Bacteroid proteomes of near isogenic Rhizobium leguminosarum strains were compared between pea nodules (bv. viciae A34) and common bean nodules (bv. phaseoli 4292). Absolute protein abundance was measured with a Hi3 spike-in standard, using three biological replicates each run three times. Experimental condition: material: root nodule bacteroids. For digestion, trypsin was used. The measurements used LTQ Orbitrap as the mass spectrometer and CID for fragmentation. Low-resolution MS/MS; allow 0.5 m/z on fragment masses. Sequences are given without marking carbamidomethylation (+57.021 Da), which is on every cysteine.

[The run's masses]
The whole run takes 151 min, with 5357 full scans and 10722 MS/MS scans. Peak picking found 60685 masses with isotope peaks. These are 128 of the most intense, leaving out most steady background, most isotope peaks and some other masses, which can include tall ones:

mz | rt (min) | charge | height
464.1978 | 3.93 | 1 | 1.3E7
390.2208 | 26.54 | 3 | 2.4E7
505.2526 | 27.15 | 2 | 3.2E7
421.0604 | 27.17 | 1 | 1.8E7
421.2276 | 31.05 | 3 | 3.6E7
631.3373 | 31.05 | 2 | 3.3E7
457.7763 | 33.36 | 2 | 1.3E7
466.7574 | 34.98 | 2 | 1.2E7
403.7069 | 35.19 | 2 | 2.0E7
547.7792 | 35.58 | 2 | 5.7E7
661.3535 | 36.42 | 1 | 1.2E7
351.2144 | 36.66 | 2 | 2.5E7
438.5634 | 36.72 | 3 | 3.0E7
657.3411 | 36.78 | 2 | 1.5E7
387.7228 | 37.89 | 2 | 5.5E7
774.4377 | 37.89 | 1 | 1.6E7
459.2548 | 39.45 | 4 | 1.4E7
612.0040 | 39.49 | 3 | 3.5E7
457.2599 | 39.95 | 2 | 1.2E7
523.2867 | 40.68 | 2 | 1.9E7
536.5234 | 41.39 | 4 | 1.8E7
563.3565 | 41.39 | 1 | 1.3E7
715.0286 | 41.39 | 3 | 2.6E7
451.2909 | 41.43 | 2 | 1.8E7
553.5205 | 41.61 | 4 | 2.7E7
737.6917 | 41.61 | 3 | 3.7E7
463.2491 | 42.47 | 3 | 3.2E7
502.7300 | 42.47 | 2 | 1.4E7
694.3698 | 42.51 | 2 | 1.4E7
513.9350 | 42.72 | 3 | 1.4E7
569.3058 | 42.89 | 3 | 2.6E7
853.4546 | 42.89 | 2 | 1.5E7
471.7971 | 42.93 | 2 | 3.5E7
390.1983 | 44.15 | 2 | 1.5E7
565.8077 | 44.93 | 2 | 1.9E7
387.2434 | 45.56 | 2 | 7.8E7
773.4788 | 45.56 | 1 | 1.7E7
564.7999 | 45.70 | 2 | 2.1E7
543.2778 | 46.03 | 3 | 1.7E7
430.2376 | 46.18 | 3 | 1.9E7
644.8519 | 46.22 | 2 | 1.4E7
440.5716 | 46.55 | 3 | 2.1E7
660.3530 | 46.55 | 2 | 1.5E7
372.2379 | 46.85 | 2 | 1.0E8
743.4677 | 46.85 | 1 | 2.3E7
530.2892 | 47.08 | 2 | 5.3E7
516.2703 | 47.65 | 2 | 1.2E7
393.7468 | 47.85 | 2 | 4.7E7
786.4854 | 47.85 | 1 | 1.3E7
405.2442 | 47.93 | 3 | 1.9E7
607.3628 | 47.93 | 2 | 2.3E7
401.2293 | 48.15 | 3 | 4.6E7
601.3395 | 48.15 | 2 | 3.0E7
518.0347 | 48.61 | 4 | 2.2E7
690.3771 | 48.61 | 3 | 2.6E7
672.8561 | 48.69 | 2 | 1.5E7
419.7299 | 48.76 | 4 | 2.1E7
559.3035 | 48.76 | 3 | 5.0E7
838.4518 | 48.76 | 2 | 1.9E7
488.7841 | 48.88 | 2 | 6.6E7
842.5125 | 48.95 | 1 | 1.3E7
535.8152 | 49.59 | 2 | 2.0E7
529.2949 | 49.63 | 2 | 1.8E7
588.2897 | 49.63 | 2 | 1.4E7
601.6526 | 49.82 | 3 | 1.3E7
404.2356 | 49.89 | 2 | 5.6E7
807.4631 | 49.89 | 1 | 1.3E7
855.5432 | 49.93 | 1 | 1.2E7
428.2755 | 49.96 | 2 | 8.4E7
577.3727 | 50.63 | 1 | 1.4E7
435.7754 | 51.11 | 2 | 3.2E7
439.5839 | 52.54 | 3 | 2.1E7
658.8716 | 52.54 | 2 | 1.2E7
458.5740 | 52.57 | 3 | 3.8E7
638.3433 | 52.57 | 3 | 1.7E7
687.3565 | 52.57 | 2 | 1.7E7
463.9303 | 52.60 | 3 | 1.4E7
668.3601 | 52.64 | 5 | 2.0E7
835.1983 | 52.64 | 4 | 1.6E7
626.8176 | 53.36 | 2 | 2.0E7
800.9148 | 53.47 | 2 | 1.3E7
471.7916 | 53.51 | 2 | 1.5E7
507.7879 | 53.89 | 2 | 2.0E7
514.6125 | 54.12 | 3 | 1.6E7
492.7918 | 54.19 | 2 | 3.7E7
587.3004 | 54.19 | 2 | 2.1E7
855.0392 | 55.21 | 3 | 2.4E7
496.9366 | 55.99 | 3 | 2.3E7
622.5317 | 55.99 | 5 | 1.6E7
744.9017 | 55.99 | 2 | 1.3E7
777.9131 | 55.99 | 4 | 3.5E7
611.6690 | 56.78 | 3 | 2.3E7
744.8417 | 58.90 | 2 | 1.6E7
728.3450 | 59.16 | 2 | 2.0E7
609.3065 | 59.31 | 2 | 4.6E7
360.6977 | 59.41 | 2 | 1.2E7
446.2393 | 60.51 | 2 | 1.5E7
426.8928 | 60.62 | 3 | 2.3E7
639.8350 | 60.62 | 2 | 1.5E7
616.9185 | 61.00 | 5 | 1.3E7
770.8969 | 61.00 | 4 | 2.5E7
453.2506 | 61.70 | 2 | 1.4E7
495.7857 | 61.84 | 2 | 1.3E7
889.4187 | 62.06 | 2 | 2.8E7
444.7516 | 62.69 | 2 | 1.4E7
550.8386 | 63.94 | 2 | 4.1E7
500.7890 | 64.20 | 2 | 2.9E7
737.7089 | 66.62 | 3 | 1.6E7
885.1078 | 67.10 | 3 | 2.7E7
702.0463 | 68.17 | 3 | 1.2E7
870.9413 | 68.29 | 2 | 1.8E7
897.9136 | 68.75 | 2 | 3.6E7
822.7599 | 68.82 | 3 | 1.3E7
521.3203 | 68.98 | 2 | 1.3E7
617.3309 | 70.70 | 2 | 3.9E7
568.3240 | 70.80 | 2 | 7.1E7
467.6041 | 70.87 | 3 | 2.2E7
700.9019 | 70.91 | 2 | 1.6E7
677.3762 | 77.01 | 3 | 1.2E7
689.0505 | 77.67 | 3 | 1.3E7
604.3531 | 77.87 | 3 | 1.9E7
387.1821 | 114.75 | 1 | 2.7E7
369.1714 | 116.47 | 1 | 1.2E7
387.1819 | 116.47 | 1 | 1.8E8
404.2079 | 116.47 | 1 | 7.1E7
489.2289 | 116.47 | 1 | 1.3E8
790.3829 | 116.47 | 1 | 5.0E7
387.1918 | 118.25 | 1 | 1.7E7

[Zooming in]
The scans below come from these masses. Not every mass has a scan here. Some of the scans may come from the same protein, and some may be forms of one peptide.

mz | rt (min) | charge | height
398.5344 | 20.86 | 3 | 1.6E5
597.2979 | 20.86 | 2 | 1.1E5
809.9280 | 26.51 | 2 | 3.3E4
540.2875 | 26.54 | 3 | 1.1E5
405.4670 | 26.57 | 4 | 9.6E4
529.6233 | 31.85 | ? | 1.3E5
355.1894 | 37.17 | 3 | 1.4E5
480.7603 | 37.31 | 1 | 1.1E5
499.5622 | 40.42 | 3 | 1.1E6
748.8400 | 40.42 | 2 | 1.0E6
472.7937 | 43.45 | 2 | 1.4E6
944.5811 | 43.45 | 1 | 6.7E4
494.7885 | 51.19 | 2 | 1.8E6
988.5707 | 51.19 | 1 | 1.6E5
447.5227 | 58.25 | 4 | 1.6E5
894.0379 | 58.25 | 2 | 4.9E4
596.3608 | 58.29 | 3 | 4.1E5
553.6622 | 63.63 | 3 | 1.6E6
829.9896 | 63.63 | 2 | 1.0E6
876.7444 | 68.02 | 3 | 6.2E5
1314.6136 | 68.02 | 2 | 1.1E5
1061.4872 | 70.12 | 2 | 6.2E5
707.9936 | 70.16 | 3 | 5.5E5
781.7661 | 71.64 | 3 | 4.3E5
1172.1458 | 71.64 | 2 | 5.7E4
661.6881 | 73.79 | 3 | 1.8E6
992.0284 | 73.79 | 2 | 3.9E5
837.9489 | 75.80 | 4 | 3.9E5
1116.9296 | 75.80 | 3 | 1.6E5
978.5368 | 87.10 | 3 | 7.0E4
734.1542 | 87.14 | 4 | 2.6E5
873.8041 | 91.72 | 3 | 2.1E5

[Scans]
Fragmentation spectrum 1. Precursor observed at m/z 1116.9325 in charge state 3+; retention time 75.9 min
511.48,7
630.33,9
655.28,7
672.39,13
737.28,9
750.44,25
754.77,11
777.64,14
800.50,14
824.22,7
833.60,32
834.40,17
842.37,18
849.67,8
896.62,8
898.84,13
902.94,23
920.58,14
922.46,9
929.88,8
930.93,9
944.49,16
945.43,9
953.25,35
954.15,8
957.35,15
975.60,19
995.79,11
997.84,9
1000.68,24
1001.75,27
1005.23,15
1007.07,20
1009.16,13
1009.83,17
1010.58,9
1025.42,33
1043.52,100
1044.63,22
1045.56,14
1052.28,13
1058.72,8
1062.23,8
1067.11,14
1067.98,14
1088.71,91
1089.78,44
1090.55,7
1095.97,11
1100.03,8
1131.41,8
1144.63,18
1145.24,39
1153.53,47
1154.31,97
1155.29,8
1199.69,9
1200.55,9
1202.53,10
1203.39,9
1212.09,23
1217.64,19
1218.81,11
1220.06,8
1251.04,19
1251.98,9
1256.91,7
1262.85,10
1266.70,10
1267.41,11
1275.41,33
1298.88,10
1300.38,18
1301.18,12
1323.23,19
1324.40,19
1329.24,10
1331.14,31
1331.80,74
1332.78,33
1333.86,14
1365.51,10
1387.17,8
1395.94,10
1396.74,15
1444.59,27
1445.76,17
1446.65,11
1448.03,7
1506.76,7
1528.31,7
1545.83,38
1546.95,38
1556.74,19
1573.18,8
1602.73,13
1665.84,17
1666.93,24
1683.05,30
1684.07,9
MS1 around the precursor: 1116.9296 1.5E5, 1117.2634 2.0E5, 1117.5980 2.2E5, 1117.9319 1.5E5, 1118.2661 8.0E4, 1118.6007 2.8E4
Plausible peptides:
#1 AMENLLQKDPSINVIHTINEPAAVGAYQALK	99%
Source protein: Substrate-binding domain-containing protein (GUK36_14225, A0A444IKJ6)
Annotated peaks:
* 750.44 = y7
* 849.67 = y8
* 920.58 = y9
* 1088.71 = y11
* 1217.64 = y12
* 1331.80 = y13
* 1545.83 = y15
* 1683.05 = y16
* 898.84 = y17²⁺
* 1005.23 = y19²⁺
* 1153.53 = y22²⁺
* 1275.41 = y24²⁺
* 1395.94 = y26²⁺
* 672.39 = b6
* 800.50 = b7
* 1043.52 = b9
* 777.64 = b14²⁺
* 1666.93 = b15
* 953.25 = b17²⁺
* 1009.83 = b18²⁺
* 1131.41 = b20²⁺
* 1300.38 = b24²⁺
* 655.28 = b6-NH3
* 1199.69 = y12-H2O or a11
* 1044.63 = b9+i
* 1089.78 = y11+i
* 1218.81 = y12+i
* 1332.78 = y13+i
* 1546.95 = y15+i
* 1684.07 = y16+i

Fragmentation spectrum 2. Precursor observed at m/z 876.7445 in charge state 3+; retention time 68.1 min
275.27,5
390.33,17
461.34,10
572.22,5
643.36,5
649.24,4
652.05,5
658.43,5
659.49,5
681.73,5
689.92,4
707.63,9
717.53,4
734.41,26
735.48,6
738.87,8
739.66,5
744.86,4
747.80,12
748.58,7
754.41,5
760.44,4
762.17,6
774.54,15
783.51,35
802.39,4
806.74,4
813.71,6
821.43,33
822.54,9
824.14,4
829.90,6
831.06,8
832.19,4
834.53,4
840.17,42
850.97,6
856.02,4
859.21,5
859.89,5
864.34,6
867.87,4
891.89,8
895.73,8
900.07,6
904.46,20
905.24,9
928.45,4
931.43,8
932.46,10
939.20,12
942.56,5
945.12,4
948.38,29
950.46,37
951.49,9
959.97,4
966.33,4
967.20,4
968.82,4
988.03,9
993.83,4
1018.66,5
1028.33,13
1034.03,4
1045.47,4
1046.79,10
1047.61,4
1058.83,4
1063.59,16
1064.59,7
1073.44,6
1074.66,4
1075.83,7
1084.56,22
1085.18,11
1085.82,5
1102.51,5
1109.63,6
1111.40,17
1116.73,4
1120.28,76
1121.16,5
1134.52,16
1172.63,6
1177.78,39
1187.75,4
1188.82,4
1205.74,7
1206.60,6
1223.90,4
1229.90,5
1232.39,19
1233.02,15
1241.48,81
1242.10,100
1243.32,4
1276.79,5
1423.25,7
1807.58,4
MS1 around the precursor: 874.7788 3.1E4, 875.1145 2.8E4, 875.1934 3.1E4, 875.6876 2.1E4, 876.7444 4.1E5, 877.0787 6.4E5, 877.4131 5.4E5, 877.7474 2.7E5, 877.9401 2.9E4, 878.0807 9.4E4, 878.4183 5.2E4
Plausible peptides:
#1 SYAGKVDGDSESQVAAIESCIADGAK	90%
Source protein: Substrate-binding domain-containing protein (GUK36_14225, A0A444IKJ6)
Annotated peaks:
* 275.27 = y3
* 390.33 = y4
* 461.34 = y5
* 734.41 = y7
* 821.43 = y8
* 950.46 = y9
* 1063.59 = y10
* 1134.52 = y11
* 1205.74 = y12
* 1109.63 = b11
* 747.80 = b15²⁺
* 783.51 = b16²⁺
* 840.17 = b17²⁺
* 904.46 = b18²⁺
* 948.38 = b19²⁺
* 1028.33 = b20²⁺
* 1084.56 = b21²⁺
* 1120.28 = b22²⁺
* 1177.78 = b23²⁺
* 1241.48 = b25²⁺
* 932.46 = y9-H2O
* 1045.47 = y10-H2O
* 738.87 = b15-H2O²⁺
* 774.54 = b16-H2O²⁺
* 831.06 = b17-H2O²⁺
* 895.73 = b18-H2O²⁺
* 939.20 = b19-H2O²⁺
* 1111.40 = b22-H2O²⁺ or b22-NH3²⁺
* 1233.02 = b25-H2O²⁺ or b25-NH3²⁺
* 735.48 = y7+i
* 822.54 = y8+i
* 951.49 = y9+i
* 1064.59 = y10+i
* 1206.60 = y12+i

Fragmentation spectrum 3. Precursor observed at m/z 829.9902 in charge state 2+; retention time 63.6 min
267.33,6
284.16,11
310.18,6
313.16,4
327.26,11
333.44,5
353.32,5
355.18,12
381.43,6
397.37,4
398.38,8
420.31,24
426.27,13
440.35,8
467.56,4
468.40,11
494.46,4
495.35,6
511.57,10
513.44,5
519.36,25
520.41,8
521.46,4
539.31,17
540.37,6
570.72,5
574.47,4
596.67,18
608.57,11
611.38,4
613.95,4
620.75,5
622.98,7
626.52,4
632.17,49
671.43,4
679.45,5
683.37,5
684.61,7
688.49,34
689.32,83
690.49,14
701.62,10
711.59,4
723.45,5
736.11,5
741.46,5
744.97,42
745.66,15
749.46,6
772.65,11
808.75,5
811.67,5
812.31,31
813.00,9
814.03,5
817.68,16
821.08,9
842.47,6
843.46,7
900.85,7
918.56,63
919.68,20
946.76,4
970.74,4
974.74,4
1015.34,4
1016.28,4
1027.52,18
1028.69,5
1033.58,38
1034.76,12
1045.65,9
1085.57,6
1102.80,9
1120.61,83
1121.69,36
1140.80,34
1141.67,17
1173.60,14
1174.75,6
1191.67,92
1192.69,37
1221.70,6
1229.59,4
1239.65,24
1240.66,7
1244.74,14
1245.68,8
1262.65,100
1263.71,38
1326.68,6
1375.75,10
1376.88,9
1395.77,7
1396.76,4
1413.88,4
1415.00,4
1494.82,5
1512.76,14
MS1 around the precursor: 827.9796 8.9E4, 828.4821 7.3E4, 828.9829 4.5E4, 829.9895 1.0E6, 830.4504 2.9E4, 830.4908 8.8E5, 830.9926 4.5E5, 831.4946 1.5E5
Plausible peptides:
#1 GILIAASDTKGIVSSVK	99%
Source protein: Substrate-binding domain-containing protein (GUK36_14225, A0A444IKJ6)
Annotated peaks:
* 420.31 = y4
* 519.36 = y5
* 689.32 = y7
* 817.68 = y8
* 918.56 = y9
* 1033.58 = y10
* 1120.61 = y11
* 1191.67 = y12
* 596.67 = y12²⁺
* 1262.65 = y13
* 1375.75 = y14
* 688.49 = y14²⁺
* 744.97 = y15²⁺
* 284.16 = b3
* 397.37 = b4
* 468.40 = b5
* 539.31 = b6
* 626.52 = b7
* 741.46 = b8
* 842.47 = b9
* 970.74 = b10
* 1027.52 = b11
* 1140.80 = b12
* 1239.65 = b13
* 1326.68 = b14
* 1413.88 = b15
* 1512.76 = b16
* 671.43 = y7-H2O
* 1173.60 = y12-H2O
* 1244.74 = y13-H2O
* 723.45 = b8-H2O
* 1221.70 = b13-H2O
* 1395.77 = b15-H2O
* 1494.82 = b16-H2O
* 440.35 = a5
* 632.17 = y6 or y13²⁺
* 821.08 = precursor-H2O²⁺
* 520.41 = y5+i
* 540.37 = b6+i
* 690.49 = y7+i
* 919.68 = y9+i
* 1028.69 = b11+i
* 1034.76 = y10+i
* 1121.69 = y11+i
* 1141.67 = b12+i
* 1192.69 = y12+i
* 1240.66 = b13+i
* 1245.68 = y13-H2O+i
* 1263.71 = y13+i
* 1376.88 = y14+i

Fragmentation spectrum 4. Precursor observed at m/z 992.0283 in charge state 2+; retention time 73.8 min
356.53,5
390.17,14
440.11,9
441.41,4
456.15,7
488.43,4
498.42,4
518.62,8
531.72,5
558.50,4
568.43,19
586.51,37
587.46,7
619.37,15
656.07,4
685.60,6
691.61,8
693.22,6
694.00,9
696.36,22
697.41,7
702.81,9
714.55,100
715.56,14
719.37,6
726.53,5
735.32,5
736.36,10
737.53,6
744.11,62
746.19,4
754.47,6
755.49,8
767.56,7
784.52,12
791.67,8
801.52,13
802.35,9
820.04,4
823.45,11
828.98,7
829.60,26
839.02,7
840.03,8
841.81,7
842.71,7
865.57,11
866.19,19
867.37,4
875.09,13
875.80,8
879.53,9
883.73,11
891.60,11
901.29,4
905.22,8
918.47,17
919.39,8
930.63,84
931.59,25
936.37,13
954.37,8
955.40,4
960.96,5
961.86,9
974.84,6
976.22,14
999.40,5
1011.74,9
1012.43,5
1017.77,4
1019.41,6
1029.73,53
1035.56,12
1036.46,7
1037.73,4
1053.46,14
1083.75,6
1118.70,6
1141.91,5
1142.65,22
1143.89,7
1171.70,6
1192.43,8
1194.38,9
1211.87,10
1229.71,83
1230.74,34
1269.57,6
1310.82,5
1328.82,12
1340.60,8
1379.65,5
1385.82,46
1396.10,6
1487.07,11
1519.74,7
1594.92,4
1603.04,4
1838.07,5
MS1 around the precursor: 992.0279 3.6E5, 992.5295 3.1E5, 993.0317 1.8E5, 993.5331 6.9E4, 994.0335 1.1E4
Plausible peptides:
#1 SFFDTGVSLVTDKPVSGVK	99%
Source protein: Substrate-binding domain-containing protein (GUK36_14225, A0A444IKJ6)
Annotated peaks:
* 390.17 = y4
* 586.51 = y6
* 714.55 = y7
* 829.60 = y8
* 930.63 = y9
* 1029.73 = y10
* 1142.65 = y11
* 1229.71 = y12
* 1328.82 = y13
* 1385.82 = y14
* 1487.07 = y15
* 744.11 = y15²⁺
* 801.52 = y16²⁺
* 875.09 = y17²⁺
* 754.47 = b7
* 954.37 = b9
* 1053.46 = b10
* 1269.57 = b12
* 568.43 = y6-H2O
* 696.36 = y7-H2O
* 1310.82 = y13-H2O
* 866.19 = y17-H2O²⁺
* 736.36 = b7-H2O
* 823.45 = b8-H2O
* 936.37 = b9-H2O
* 1035.56 = b10-H2O
* 1379.65 = b13-H2O
* 726.53 = a7
* 587.46 = y6+i
* 715.56 = y7+i
* 931.59 = y9+i
* 955.40 = b9+i
* 1036.46 = b10-H2O+i
* 1230.74 = y12+i

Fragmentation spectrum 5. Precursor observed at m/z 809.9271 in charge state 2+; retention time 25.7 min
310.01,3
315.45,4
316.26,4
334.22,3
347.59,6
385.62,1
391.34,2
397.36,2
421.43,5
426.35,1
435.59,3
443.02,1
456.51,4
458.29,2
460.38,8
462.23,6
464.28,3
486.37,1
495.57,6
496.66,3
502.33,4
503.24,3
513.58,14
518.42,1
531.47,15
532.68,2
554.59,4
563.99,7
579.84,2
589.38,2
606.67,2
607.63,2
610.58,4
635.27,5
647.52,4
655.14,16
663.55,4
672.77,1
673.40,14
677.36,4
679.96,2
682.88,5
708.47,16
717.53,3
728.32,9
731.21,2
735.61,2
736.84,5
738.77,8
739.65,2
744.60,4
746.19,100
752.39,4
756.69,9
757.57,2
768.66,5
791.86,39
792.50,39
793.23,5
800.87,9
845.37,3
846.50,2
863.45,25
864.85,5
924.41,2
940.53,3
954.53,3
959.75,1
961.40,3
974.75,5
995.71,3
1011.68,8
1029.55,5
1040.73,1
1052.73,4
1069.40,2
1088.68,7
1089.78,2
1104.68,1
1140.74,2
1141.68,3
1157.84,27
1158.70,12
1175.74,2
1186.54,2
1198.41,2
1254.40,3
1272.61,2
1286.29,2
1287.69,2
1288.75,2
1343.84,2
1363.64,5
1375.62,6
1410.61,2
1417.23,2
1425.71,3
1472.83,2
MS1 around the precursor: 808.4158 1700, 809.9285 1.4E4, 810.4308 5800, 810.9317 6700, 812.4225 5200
Plausible peptides:
#1 KFADSGEKPKPTEGK	99%
Source protein: Substrate-binding domain-containing protein (GUK36_14225, A0A444IKJ6)
Annotated peaks:
* 756.69 = y7
* 1157.84 = y11
* 746.19 = y14²⁺
* 863.45 = b8
* 1088.68 = b10
* 708.47 = b13²⁺
* 513.58 = y5-H2O
* 995.71 = y9-H2O
* 1052.73 = y10-H2O
* 1140.74 = y11-NH3
* 589.38 = b6-NH3
* 717.53 = b7-H2O
* 531.47 = y5 or b5-H2O
* 800.87 = precursor-H2O²⁺
* 757.57 = y7+i
* 1089.78 = b10+i
* 1158.70 = y11+i

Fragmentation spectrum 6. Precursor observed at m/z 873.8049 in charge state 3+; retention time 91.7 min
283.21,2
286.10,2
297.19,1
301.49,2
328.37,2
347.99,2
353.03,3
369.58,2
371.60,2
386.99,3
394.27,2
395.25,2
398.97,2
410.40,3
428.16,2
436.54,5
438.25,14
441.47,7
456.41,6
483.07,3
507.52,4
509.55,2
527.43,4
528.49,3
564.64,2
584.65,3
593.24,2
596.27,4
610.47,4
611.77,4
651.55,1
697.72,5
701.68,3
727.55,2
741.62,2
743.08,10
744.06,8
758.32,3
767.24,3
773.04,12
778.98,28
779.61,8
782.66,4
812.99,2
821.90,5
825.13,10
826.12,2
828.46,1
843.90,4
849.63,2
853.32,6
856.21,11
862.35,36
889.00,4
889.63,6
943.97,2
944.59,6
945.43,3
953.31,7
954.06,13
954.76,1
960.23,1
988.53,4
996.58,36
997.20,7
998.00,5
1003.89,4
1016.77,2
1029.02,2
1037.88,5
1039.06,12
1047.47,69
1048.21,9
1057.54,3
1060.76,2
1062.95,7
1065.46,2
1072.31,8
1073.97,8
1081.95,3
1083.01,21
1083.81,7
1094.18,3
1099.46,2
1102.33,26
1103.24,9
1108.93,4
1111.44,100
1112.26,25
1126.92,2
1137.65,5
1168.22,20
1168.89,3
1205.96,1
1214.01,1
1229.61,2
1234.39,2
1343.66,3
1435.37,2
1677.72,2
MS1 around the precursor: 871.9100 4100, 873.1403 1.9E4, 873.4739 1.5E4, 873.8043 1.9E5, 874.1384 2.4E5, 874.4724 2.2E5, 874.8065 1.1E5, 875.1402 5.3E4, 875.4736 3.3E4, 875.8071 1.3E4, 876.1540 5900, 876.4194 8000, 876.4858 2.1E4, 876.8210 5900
Plausible peptides:
#1 EGVIGATSQQYPLMMAALGIEAIKK	99%
Source protein: Substrate-binding domain-containing protein (GUK36_14225, A0A444IKJ6)
Annotated peaks:
* 507.52 = y10²⁺
* 825.13 = y15²⁺
* 889.00 = y16²⁺
* 996.58 = y18²⁺
* 1047.47 = y19²⁺
* 1083.01 = y20²⁺
* 1111.44 = y21²⁺
* 778.98 = y22³⁺
* 456.41 = b5
* 527.43 = b6
* 1102.33 = y21-H2O²⁺
* 438.25 = b5-H2O

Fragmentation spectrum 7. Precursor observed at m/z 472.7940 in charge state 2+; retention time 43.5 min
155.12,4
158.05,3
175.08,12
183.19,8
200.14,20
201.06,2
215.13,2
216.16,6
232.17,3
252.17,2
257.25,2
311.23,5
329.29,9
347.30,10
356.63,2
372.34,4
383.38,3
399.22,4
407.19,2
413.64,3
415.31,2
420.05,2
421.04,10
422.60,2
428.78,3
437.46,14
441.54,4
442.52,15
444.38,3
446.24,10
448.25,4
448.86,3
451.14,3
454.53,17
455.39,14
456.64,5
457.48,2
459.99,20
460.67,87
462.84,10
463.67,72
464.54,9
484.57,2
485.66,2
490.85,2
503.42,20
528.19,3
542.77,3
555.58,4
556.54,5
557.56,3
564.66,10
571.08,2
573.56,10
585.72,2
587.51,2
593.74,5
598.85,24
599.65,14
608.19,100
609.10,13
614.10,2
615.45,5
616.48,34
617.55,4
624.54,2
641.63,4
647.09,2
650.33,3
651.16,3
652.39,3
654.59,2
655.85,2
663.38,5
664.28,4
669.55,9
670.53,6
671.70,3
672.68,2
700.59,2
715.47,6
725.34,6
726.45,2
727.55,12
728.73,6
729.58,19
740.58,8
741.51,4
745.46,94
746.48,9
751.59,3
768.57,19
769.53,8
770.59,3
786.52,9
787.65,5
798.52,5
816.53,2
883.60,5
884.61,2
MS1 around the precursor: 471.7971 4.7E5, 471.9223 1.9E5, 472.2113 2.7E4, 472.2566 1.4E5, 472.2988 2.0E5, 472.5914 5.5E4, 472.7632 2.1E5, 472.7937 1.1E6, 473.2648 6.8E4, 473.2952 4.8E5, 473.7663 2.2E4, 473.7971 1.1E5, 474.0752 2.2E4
Plausible peptides:
#1 AKELGVSLK	99%
Source protein: Substrate-binding domain-containing protein (GUK36_14225, A0A444IKJ6)
Annotated peaks:
* 347.30 = y3
* 446.24 = y4
* 503.42 = y5
* 616.48 = y6
* 745.46 = y7
* 437.46 = y8²⁺
* 200.14 = b2
* 329.29 = b3
* 442.52 = b4
* 798.52 = b8
* 727.55 = y7-H2O
* 183.19 = b2-NH3
* 311.23 = b3-H2O
* 463.67 = precursor-H2O²⁺
* 617.55 = y6+i
* 728.73 = y7-H2O+i
* 746.48 = y7+i

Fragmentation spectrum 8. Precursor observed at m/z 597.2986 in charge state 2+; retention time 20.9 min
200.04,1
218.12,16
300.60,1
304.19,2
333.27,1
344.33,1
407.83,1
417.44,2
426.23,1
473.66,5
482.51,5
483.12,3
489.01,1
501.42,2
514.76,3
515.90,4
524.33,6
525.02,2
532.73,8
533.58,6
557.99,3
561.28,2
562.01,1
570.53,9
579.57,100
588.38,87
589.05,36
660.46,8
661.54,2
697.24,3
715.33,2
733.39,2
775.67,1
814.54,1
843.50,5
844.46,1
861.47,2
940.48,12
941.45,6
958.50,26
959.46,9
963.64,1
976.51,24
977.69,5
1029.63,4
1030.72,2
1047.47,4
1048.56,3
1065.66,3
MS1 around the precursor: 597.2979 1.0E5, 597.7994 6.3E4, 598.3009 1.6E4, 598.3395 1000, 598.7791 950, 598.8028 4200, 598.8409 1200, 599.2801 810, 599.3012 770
Plausible peptides:
#1 ETMGDKAKDAK	99%
Source protein: Substrate-binding domain-containing protein (GUK36_14225, A0A444IKJ6)
Annotated peaks:
* 218.12 = y2
* 333.27 = y3
* 660.46 = y6
* 482.51 = y9²⁺
* 532.73 = y10²⁺
* 733.39 = b7
* 861.47 = b8
* 976.51 = b9
* 715.33 = b7-H2O
* 843.50 = b8-H2O
* 958.50 = b9-H2O
* 1029.63 = b10-H2O
* 588.38 = precursor-H2O²⁺
* 661.54 = y6+i
* 977.69 = b9+i
* 1030.72 = b10-H2O+i

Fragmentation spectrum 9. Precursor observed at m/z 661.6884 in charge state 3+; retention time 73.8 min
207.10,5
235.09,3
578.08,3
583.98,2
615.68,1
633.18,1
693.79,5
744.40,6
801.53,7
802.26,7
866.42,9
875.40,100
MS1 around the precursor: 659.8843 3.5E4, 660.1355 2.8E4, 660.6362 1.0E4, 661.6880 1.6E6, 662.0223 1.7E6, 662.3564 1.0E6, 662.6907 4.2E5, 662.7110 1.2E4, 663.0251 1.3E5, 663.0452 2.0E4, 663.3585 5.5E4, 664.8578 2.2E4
Same neutral mass as scan 4, at another charge and at about the same time. The peaks in common include that scan's y15²⁺, y16²⁺ and y17²⁺.
Plausible peptides:
#1 SFFDTGVSLVTDKPVSGVK	90%
Source protein: Substrate-binding domain-containing protein (GUK36_14225, A0A444IKJ6)
Annotated peaks:
* 693.79 = y14²⁺
* 744.40 = y15²⁺
* 801.53 = y16²⁺
* 875.40 = y17²⁺
* 583.98 = y17³⁺
* 235.09 = b2
* 207.10 = a2
* 866.42 = y17-NH3²⁺ or y17-H2O²⁺

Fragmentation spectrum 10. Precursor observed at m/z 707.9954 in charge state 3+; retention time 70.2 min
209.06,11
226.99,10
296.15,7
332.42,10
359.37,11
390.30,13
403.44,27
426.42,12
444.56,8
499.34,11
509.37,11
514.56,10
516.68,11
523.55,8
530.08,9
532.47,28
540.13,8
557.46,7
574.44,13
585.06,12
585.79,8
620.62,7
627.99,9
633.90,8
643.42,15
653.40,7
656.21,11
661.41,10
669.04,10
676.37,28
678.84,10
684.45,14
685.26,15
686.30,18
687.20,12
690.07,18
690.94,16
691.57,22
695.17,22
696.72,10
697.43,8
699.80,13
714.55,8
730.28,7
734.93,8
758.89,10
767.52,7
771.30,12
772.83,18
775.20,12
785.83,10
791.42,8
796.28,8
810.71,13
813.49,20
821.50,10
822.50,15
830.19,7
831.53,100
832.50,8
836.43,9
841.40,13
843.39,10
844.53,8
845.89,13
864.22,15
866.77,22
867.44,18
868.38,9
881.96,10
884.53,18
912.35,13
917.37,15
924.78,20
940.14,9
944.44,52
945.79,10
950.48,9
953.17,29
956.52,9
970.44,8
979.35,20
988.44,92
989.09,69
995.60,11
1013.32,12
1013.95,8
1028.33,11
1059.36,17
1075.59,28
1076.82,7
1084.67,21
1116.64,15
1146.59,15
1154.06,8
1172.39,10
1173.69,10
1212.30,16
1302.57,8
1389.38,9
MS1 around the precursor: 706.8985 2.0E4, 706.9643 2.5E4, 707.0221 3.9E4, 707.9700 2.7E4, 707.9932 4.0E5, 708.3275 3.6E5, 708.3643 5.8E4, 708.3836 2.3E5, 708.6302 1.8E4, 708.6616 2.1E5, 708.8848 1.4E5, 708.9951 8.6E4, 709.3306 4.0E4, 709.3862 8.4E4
Relative to scan 2, the neutral mass is about 506.25 Da lighter. Shared peaks include scan 2's y4, y8 and y9. Shifted by that mass, divided by the ion's charge: scan 2's b21²⁺ to 831.53 (b16²⁺ here), b22²⁺ to 866.77 (b17²⁺ here).
Plausible peptides:
#1 VDGDSESQVAAIESCIADGAK	90%
Source protein: Substrate-binding domain-containing protein (GUK36_14225, A0A444IKJ6)
Annotated peaks:
* 390.30 = y4
* 574.44 = y6
* 821.50 = y8
* 950.48 = y9
* 532.47 = y10²⁺
* 690.07 = b7
* 917.37 = b9
* 1059.36 = b11
* 1172.39 = b12
* 831.53 = b16²⁺
* 866.77 = b17²⁺
* 953.17 = b19²⁺
* 970.44 = b10-H2O
* 822.50 = b16-H2O²⁺
* 988.44 = b10 or b20²⁺

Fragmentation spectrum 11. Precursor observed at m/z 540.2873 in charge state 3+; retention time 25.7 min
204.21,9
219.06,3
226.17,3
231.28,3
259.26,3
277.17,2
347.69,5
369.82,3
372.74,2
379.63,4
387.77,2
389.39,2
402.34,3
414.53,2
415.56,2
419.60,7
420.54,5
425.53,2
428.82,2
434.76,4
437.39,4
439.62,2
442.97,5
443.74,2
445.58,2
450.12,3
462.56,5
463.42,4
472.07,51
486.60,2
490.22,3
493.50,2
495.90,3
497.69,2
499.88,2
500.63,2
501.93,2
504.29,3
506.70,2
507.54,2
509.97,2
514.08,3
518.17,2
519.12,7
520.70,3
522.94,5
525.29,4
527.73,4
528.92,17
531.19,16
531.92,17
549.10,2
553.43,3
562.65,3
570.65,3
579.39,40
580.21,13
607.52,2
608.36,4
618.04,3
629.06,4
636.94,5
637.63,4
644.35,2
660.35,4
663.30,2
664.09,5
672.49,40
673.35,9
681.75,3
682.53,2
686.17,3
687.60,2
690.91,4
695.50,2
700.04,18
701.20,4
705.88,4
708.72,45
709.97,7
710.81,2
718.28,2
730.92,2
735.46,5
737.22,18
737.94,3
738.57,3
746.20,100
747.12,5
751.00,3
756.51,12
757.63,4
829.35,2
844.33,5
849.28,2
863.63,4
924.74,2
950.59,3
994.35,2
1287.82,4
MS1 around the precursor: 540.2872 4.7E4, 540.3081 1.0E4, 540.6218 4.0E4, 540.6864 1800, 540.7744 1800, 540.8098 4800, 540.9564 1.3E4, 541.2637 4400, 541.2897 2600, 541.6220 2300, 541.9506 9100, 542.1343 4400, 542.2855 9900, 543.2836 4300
The same neutral mass as scan 5, in a different charge state and at about the same time. Shared peaks include scan 5's b8, b13²⁺, y7 and y14²⁺.
Plausible peptides:
#1 KFADSGEKPKPTEGK	99%
Source protein: Substrate-binding domain-containing protein (GUK36_14225, A0A444IKJ6)
Annotated peaks:
* 204.21 = y2
* 531.19 = y5
* 756.51 = y7
* 507.54 = y9²⁺
* 579.39 = y11²⁺
* 636.94 = y12²⁺
* 672.49 = y13²⁺
* 746.20 = y14²⁺
* 735.46 = b7
* 863.63 = b8
* 708.72 = b13²⁺
* 259.26 = b2-NH3
* 472.07 = b9-H2O²⁺
* 737.22 = b14²⁺ or y14-H2O²⁺
* 757.63 = y7+i

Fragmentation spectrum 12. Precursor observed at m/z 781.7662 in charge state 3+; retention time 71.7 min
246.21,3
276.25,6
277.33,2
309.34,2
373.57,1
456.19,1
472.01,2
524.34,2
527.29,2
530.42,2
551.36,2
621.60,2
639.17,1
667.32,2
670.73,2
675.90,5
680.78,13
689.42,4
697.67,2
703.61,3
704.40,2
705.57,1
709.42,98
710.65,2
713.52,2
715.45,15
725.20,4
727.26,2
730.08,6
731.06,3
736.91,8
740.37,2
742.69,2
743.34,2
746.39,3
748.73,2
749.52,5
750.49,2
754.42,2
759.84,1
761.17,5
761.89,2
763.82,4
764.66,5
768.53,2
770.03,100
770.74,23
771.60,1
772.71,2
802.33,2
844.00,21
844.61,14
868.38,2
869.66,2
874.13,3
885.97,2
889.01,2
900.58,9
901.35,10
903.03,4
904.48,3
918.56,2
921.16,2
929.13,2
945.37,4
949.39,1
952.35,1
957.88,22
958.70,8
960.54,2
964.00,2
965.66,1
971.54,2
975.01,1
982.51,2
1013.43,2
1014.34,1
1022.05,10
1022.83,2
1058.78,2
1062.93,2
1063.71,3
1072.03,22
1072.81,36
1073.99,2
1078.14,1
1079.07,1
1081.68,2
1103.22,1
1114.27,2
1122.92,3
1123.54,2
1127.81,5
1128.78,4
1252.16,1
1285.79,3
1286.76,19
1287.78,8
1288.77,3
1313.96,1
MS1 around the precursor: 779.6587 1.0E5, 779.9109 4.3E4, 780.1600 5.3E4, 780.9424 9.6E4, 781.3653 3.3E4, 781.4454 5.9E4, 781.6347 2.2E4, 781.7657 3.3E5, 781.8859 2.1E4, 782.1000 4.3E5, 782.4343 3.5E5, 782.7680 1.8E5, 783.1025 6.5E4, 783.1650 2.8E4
Plausible peptides:
#1 VTTQNLEVVSTDEDRGLILIK	98%
Source protein: Large ribosomal subunit protein uL3 (rplC, A0A4R0BSW2)
Annotated peaks:
* 680.78 = y12²⁺
* 730.08 = y13²⁺
* 844.00 = y15²⁺
* 900.58 = y16²⁺
* 957.88 = y17²⁺
* 1022.05 = y18²⁺
* 1072.03 = y19²⁺
* 715.45 = y19³⁺
* 1122.92 = y20²⁺
* 844.61 = b15²⁺
* 868.38 = b8-NH3
* 770.74 = y14-H2O²⁺ or y14-NH3²⁺

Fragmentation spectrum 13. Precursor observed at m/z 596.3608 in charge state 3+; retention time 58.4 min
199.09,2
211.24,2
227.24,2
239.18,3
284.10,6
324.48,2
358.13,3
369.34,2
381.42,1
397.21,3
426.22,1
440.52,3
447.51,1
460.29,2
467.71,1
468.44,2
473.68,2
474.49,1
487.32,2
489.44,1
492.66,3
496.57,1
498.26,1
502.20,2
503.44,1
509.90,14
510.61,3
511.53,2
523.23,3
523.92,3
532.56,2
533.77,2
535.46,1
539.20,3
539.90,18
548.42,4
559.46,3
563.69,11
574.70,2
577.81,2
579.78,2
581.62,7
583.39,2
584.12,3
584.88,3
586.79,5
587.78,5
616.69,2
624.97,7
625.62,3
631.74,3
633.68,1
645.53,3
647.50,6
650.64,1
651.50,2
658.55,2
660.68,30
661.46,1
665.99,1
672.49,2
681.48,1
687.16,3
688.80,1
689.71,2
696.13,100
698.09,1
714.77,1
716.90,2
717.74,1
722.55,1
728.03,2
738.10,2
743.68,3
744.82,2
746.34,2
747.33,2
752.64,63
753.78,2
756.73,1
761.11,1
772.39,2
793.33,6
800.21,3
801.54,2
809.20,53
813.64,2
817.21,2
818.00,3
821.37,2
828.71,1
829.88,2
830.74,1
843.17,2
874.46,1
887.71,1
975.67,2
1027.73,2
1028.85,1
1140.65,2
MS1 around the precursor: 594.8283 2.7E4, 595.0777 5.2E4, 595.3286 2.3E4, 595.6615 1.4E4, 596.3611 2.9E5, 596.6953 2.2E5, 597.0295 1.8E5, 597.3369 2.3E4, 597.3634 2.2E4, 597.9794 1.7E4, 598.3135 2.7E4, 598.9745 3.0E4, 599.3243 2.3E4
Relative to scan 3, this peptide measures about 128.09 Da heavier. Recurring here: that scan's b4 and b11. Shifted by that mass, divided by the ion's charge: that scan's y4 to 548.42 (y5 here), y5 to 647.50 (y6 here), y12²⁺ to 660.68 (y13²⁺ here), y14²⁺ to 752.64 (y15²⁺ here), y15²⁺ to 809.20 (y16²⁺ here).
Plausible peptides:
#1 GILIAASDTKGIVSSVKK	99%
Source protein: Substrate-binding domain-containing protein (GUK36_14225, A0A444IKJ6)
Annotated peaks:
* 548.42 = y5
* 647.50 = y6
* 523.92 = y10²⁺
* 581.62 = y11²⁺
* 624.97 = y12²⁺
* 660.68 = y13²⁺
* 696.13 = y14²⁺
* 752.64 = y15²⁺
* 809.20 = y16²⁺
* 539.90 = y16³⁺
* 397.21 = b4
* 1027.73 = b11
* 1028.85 = b11+i

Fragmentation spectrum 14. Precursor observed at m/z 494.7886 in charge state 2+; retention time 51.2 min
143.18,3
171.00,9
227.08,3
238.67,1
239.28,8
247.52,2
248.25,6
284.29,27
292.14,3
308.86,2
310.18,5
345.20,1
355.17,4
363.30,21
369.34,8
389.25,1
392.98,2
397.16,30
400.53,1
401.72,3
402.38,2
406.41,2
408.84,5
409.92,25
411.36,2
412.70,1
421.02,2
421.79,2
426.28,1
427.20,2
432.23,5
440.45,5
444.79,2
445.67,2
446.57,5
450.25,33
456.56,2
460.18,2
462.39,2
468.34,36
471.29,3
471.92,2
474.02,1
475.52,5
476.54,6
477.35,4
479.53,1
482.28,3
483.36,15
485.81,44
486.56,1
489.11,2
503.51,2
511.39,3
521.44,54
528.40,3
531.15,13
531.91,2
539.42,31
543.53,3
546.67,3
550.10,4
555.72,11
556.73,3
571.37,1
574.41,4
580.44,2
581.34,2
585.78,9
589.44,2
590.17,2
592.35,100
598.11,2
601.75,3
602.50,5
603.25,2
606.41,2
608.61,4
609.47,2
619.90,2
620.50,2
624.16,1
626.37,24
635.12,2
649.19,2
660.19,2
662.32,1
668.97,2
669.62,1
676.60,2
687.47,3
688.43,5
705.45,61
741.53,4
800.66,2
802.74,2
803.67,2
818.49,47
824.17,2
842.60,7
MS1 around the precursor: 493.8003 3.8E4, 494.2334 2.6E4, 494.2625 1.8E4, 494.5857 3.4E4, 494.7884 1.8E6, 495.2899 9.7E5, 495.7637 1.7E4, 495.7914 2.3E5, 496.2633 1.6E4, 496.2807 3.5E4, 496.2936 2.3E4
Against scan 3, this peptide measures about 670.40 Da lighter. Recurring here: that scan's b3, b4, b5, b6, b7, b8 and b9. Moved by the same mass: that scan's y9 to 248.25 (y2 here), y10 to 363.30 (y3 here), y11 to 450.25 (y4 here), y13 to 592.35 (y6 here), y14 to 705.45 (y7 here).
Plausible peptides:
#1 GILIAASDTK	99%
Source protein: Substrate-binding domain-containing protein (GUK36_14225, A0A444IKJ6)
Annotated peaks:
* 248.25 = y2
* 363.30 = y3
* 450.25 = y4
* 592.35 = y6
* 705.45 = y7
* 818.49 = y8
* 409.92 = y8²⁺
* 171.00 = b2
* 284.29 = b3
* 397.16 = b4
* 468.34 = b5
* 539.42 = b6
* 626.37 = b7
* 741.53 = b8
* 842.60 = b9
* 432.23 = y4-H2O
* 574.41 = y6-H2O
* 687.47 = y7-H2O
* 688.43 = y7-NH3
* 143.18 = a2
* 369.34 = a4
* 511.39 = a6
* 521.44 = y5 or b6-H2O
* 485.81 = precursor-H2O²⁺

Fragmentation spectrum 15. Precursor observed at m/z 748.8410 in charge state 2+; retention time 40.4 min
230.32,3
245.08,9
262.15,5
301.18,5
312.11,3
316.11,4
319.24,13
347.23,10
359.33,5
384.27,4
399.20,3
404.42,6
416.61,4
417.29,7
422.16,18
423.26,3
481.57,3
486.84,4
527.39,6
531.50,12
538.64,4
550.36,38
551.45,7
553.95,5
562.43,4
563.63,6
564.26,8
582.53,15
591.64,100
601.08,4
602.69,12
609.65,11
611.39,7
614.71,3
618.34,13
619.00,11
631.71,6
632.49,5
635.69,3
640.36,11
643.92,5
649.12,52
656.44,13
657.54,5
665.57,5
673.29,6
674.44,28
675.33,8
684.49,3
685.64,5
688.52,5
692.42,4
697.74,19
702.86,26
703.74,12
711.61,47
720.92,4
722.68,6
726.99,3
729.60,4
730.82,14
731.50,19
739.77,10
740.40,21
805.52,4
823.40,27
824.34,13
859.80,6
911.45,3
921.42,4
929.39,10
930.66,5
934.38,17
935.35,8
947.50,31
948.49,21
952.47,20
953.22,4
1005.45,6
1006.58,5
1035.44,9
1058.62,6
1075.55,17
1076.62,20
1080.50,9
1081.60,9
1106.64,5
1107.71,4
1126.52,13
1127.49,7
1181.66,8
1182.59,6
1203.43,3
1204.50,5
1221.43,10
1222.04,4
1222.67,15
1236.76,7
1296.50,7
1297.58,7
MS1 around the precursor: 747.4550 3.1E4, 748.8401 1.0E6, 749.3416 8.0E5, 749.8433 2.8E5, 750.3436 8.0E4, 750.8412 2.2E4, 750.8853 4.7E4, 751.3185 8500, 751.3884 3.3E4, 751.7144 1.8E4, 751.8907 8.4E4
Plausible peptides:
#1 SIDTKEGTDKCWG	99%
Source protein: Substrate-binding domain-containing protein (GUK36_14225, A0A444IKJ6)
Annotated peaks:
* 262.15 = y2
* 422.16 = y3
* 550.36 = y4
* 823.40 = y7
* 952.47 = y8
* 1080.50 = y9
* 1181.66 = y10
* 591.64 = y10²⁺
* 649.12 = y11²⁺
* 417.29 = b4
* 674.44 = b6
* 731.50 = b7
* 947.50 = b9
* 1075.55 = b10
* 618.34 = b11²⁺
* 711.61 = b12²⁺
* 582.53 = y10-H2O²⁺
* 399.20 = b4-H2O
* 527.39 = b5-H2O
* 656.44 = b6-H2O
* 1058.62 = b10-NH3
* 739.77 = precursor-H2O²⁺
* 423.26 = y3+i
* 551.45 = y4+i
* 657.54 = b6-H2O+i
* 675.33 = b6+i
* 824.34 = y7+i
* 948.49 = b9+i
* 1182.59 = y10+i

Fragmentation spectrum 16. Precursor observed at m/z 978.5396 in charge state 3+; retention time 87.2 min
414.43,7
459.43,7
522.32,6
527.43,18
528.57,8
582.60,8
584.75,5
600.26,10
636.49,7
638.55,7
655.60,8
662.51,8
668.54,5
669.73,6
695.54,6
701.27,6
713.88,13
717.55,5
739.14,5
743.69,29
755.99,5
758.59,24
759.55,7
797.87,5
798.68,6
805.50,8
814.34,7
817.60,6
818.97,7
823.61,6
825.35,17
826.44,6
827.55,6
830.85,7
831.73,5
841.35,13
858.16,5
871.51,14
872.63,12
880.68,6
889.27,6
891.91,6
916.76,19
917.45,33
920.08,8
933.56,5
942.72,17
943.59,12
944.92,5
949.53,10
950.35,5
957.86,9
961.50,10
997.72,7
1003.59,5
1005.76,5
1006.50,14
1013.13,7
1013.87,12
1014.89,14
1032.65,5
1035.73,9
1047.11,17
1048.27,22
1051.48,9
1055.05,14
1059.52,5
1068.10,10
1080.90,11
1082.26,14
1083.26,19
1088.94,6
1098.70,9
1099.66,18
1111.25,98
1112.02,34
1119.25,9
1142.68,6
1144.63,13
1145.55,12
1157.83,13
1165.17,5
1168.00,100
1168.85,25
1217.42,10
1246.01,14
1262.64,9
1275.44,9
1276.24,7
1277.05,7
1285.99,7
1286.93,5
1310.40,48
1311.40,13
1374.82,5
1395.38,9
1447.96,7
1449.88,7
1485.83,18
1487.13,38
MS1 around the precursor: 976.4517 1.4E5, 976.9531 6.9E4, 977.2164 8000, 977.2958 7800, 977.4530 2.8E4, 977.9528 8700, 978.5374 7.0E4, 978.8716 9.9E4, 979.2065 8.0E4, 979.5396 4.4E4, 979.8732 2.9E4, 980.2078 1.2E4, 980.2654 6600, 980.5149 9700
Compared with scan 6, the neutral mass is about 314.20 Da heavier. Recurring here: scan 6's y16²⁺, y19²⁺ and y21²⁺. Moved by the same mass: that scan's b6 to 841.35 (b9 here).
Plausible peptides:
#1 SVKEGVIGATSQQYPLMMAALGIEAIKK	99%
Source protein: Substrate-binding domain-containing protein (GUK36_14225, A0A444IKJ6)
Annotated peaks:
* 459.43 = y4
* 758.59 = y7
* 871.51 = y8
* 942.72 = y9
* 1013.87 = y10
* 1144.63 = y11
* 1485.83 = y14
* 743.69 = y14²⁺
* 889.27 = y16²⁺
* 1047.11 = y19²⁺
* 1111.25 = y21²⁺
* 1168.00 = y22²⁺
* 1217.42 = y23²⁺
* 1246.01 = y24²⁺
* 1310.40 = y25²⁺
* 916.76 = y26³⁺
* 600.26 = b6
* 841.35 = b9
* 1157.83 = b12
* 759.55 = y7+i
* 943.59 = y9+i
* 1145.55 = y11+i

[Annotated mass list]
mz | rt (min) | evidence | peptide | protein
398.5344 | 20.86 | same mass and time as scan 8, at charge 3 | ETMGDKAKDAK | Substrate-binding domain-containing protein (A0A444IKJ6)
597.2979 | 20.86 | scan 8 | ETMGDKAKDAK | Substrate-binding domain-containing protein (A0A444IKJ6)
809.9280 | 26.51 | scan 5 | KFADSGEKPKPTEGK | Substrate-binding domain-containing protein (A0A444IKJ6)
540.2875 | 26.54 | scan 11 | KFADSGEKPKPTEGK | Substrate-binding domain-containing protein (A0A444IKJ6)
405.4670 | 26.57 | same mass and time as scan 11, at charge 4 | KFADSGEKPKPTEGK | Substrate-binding domain-containing protein (A0A444IKJ6)
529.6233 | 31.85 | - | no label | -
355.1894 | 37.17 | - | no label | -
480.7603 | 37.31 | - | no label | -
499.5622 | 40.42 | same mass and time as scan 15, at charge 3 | SIDTKEGTDKCWG | Substrate-binding domain-containing protein (A0A444IKJ6)
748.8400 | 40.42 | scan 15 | SIDTKEGTDKCWG | Substrate-binding domain-containing protein (A0A444IKJ6)
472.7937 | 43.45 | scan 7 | AKELGVSLK | Substrate-binding domain-containing protein (A0A444IKJ6)
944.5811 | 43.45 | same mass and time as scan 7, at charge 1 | AKELGVSLK | Substrate-binding domain-containing protein (A0A444IKJ6)
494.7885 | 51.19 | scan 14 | GILIAASDTK | Substrate-binding domain-containing protein (A0A444IKJ6)
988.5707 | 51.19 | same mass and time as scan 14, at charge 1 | GILIAASDTK | Substrate-binding domain-containing protein (A0A444IKJ6)
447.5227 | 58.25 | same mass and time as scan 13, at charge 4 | GILIAASDTKGIVSSVKK | Substrate-binding domain-containing protein (A0A444IKJ6)
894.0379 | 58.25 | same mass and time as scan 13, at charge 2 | GILIAASDTKGIVSSVKK | Substrate-binding domain-containing protein (A0A444IKJ6)
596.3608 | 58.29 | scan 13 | GILIAASDTKGIVSSVKK | Substrate-binding domain-containing protein (A0A444IKJ6)
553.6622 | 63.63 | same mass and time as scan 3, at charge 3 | GILIAASDTKGIVSSVK | Substrate-binding domain-containing protein (A0A444IKJ6)
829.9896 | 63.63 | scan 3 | GILIAASDTKGIVSSVK | Substrate-binding domain-containing protein (A0A444IKJ6)
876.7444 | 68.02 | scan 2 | SYAGKVDGDSESQVAAIESCIADGAK | Substrate-binding domain-containing protein (A0A444IKJ6)
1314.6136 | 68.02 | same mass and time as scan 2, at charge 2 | SYAGKVDGDSESQVAAIESCIADGAK | Substrate-binding domain-containing protein (A0A444IKJ6)
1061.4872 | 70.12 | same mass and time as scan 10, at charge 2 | VDGDSESQVAAIESCIADGAK | Substrate-binding domain-containing protein (A0A444IKJ6)
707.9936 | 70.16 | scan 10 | VDGDSESQVAAIESCIADGAK | Substrate-binding domain-containing protein (A0A444IKJ6)
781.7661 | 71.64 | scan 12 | VTTQNLEVVSTDEDRGLILIK | rplC
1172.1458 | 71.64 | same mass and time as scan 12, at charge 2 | VTTQNLEVVSTDEDRGLILIK | rplC
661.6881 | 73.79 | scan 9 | SFFDTGVSLVTDKPVSGVK | Substrate-binding domain-containing protein (A0A444IKJ6)
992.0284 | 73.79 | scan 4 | SFFDTGVSLVTDKPVSGVK | Substrate-binding domain-containing protein (A0A444IKJ6)
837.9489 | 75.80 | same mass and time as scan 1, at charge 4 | AMENLLQKDPSINVIHTINEPAAVGAYQALK | Substrate-binding domain-containing protein (A0A444IKJ6)
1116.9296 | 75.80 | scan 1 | AMENLLQKDPSINVIHTINEPAAVGAYQALK | Substrate-binding domain-containing protein (A0A444IKJ6)
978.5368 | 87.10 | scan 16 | SVKEGVIGATSQQYPLMMAALGIEAIKK | Substrate-binding domain-containing protein (A0A444IKJ6)
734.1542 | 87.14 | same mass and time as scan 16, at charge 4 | SVKEGVIGATSQQYPLMMAALGIEAIKK | Substrate-binding domain-containing protein (A0A444IKJ6)
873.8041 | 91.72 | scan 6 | EGVIGATSQQYPLMMAALGIEAIKK | Substrate-binding domain-containing protein (A0A444IKJ6)

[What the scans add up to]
- Scans 1, 2, 3, 4, 5, 6, 7, 8, 9, 10, 11, 13, 14, 15 and 16: 13 peptides of Substrate-binding domain-containing protein (GUK36_14225, A0A444IKJ6). These scans cover residues 51-103, 145-155, 214-244 and 266-339 of its 339 residues.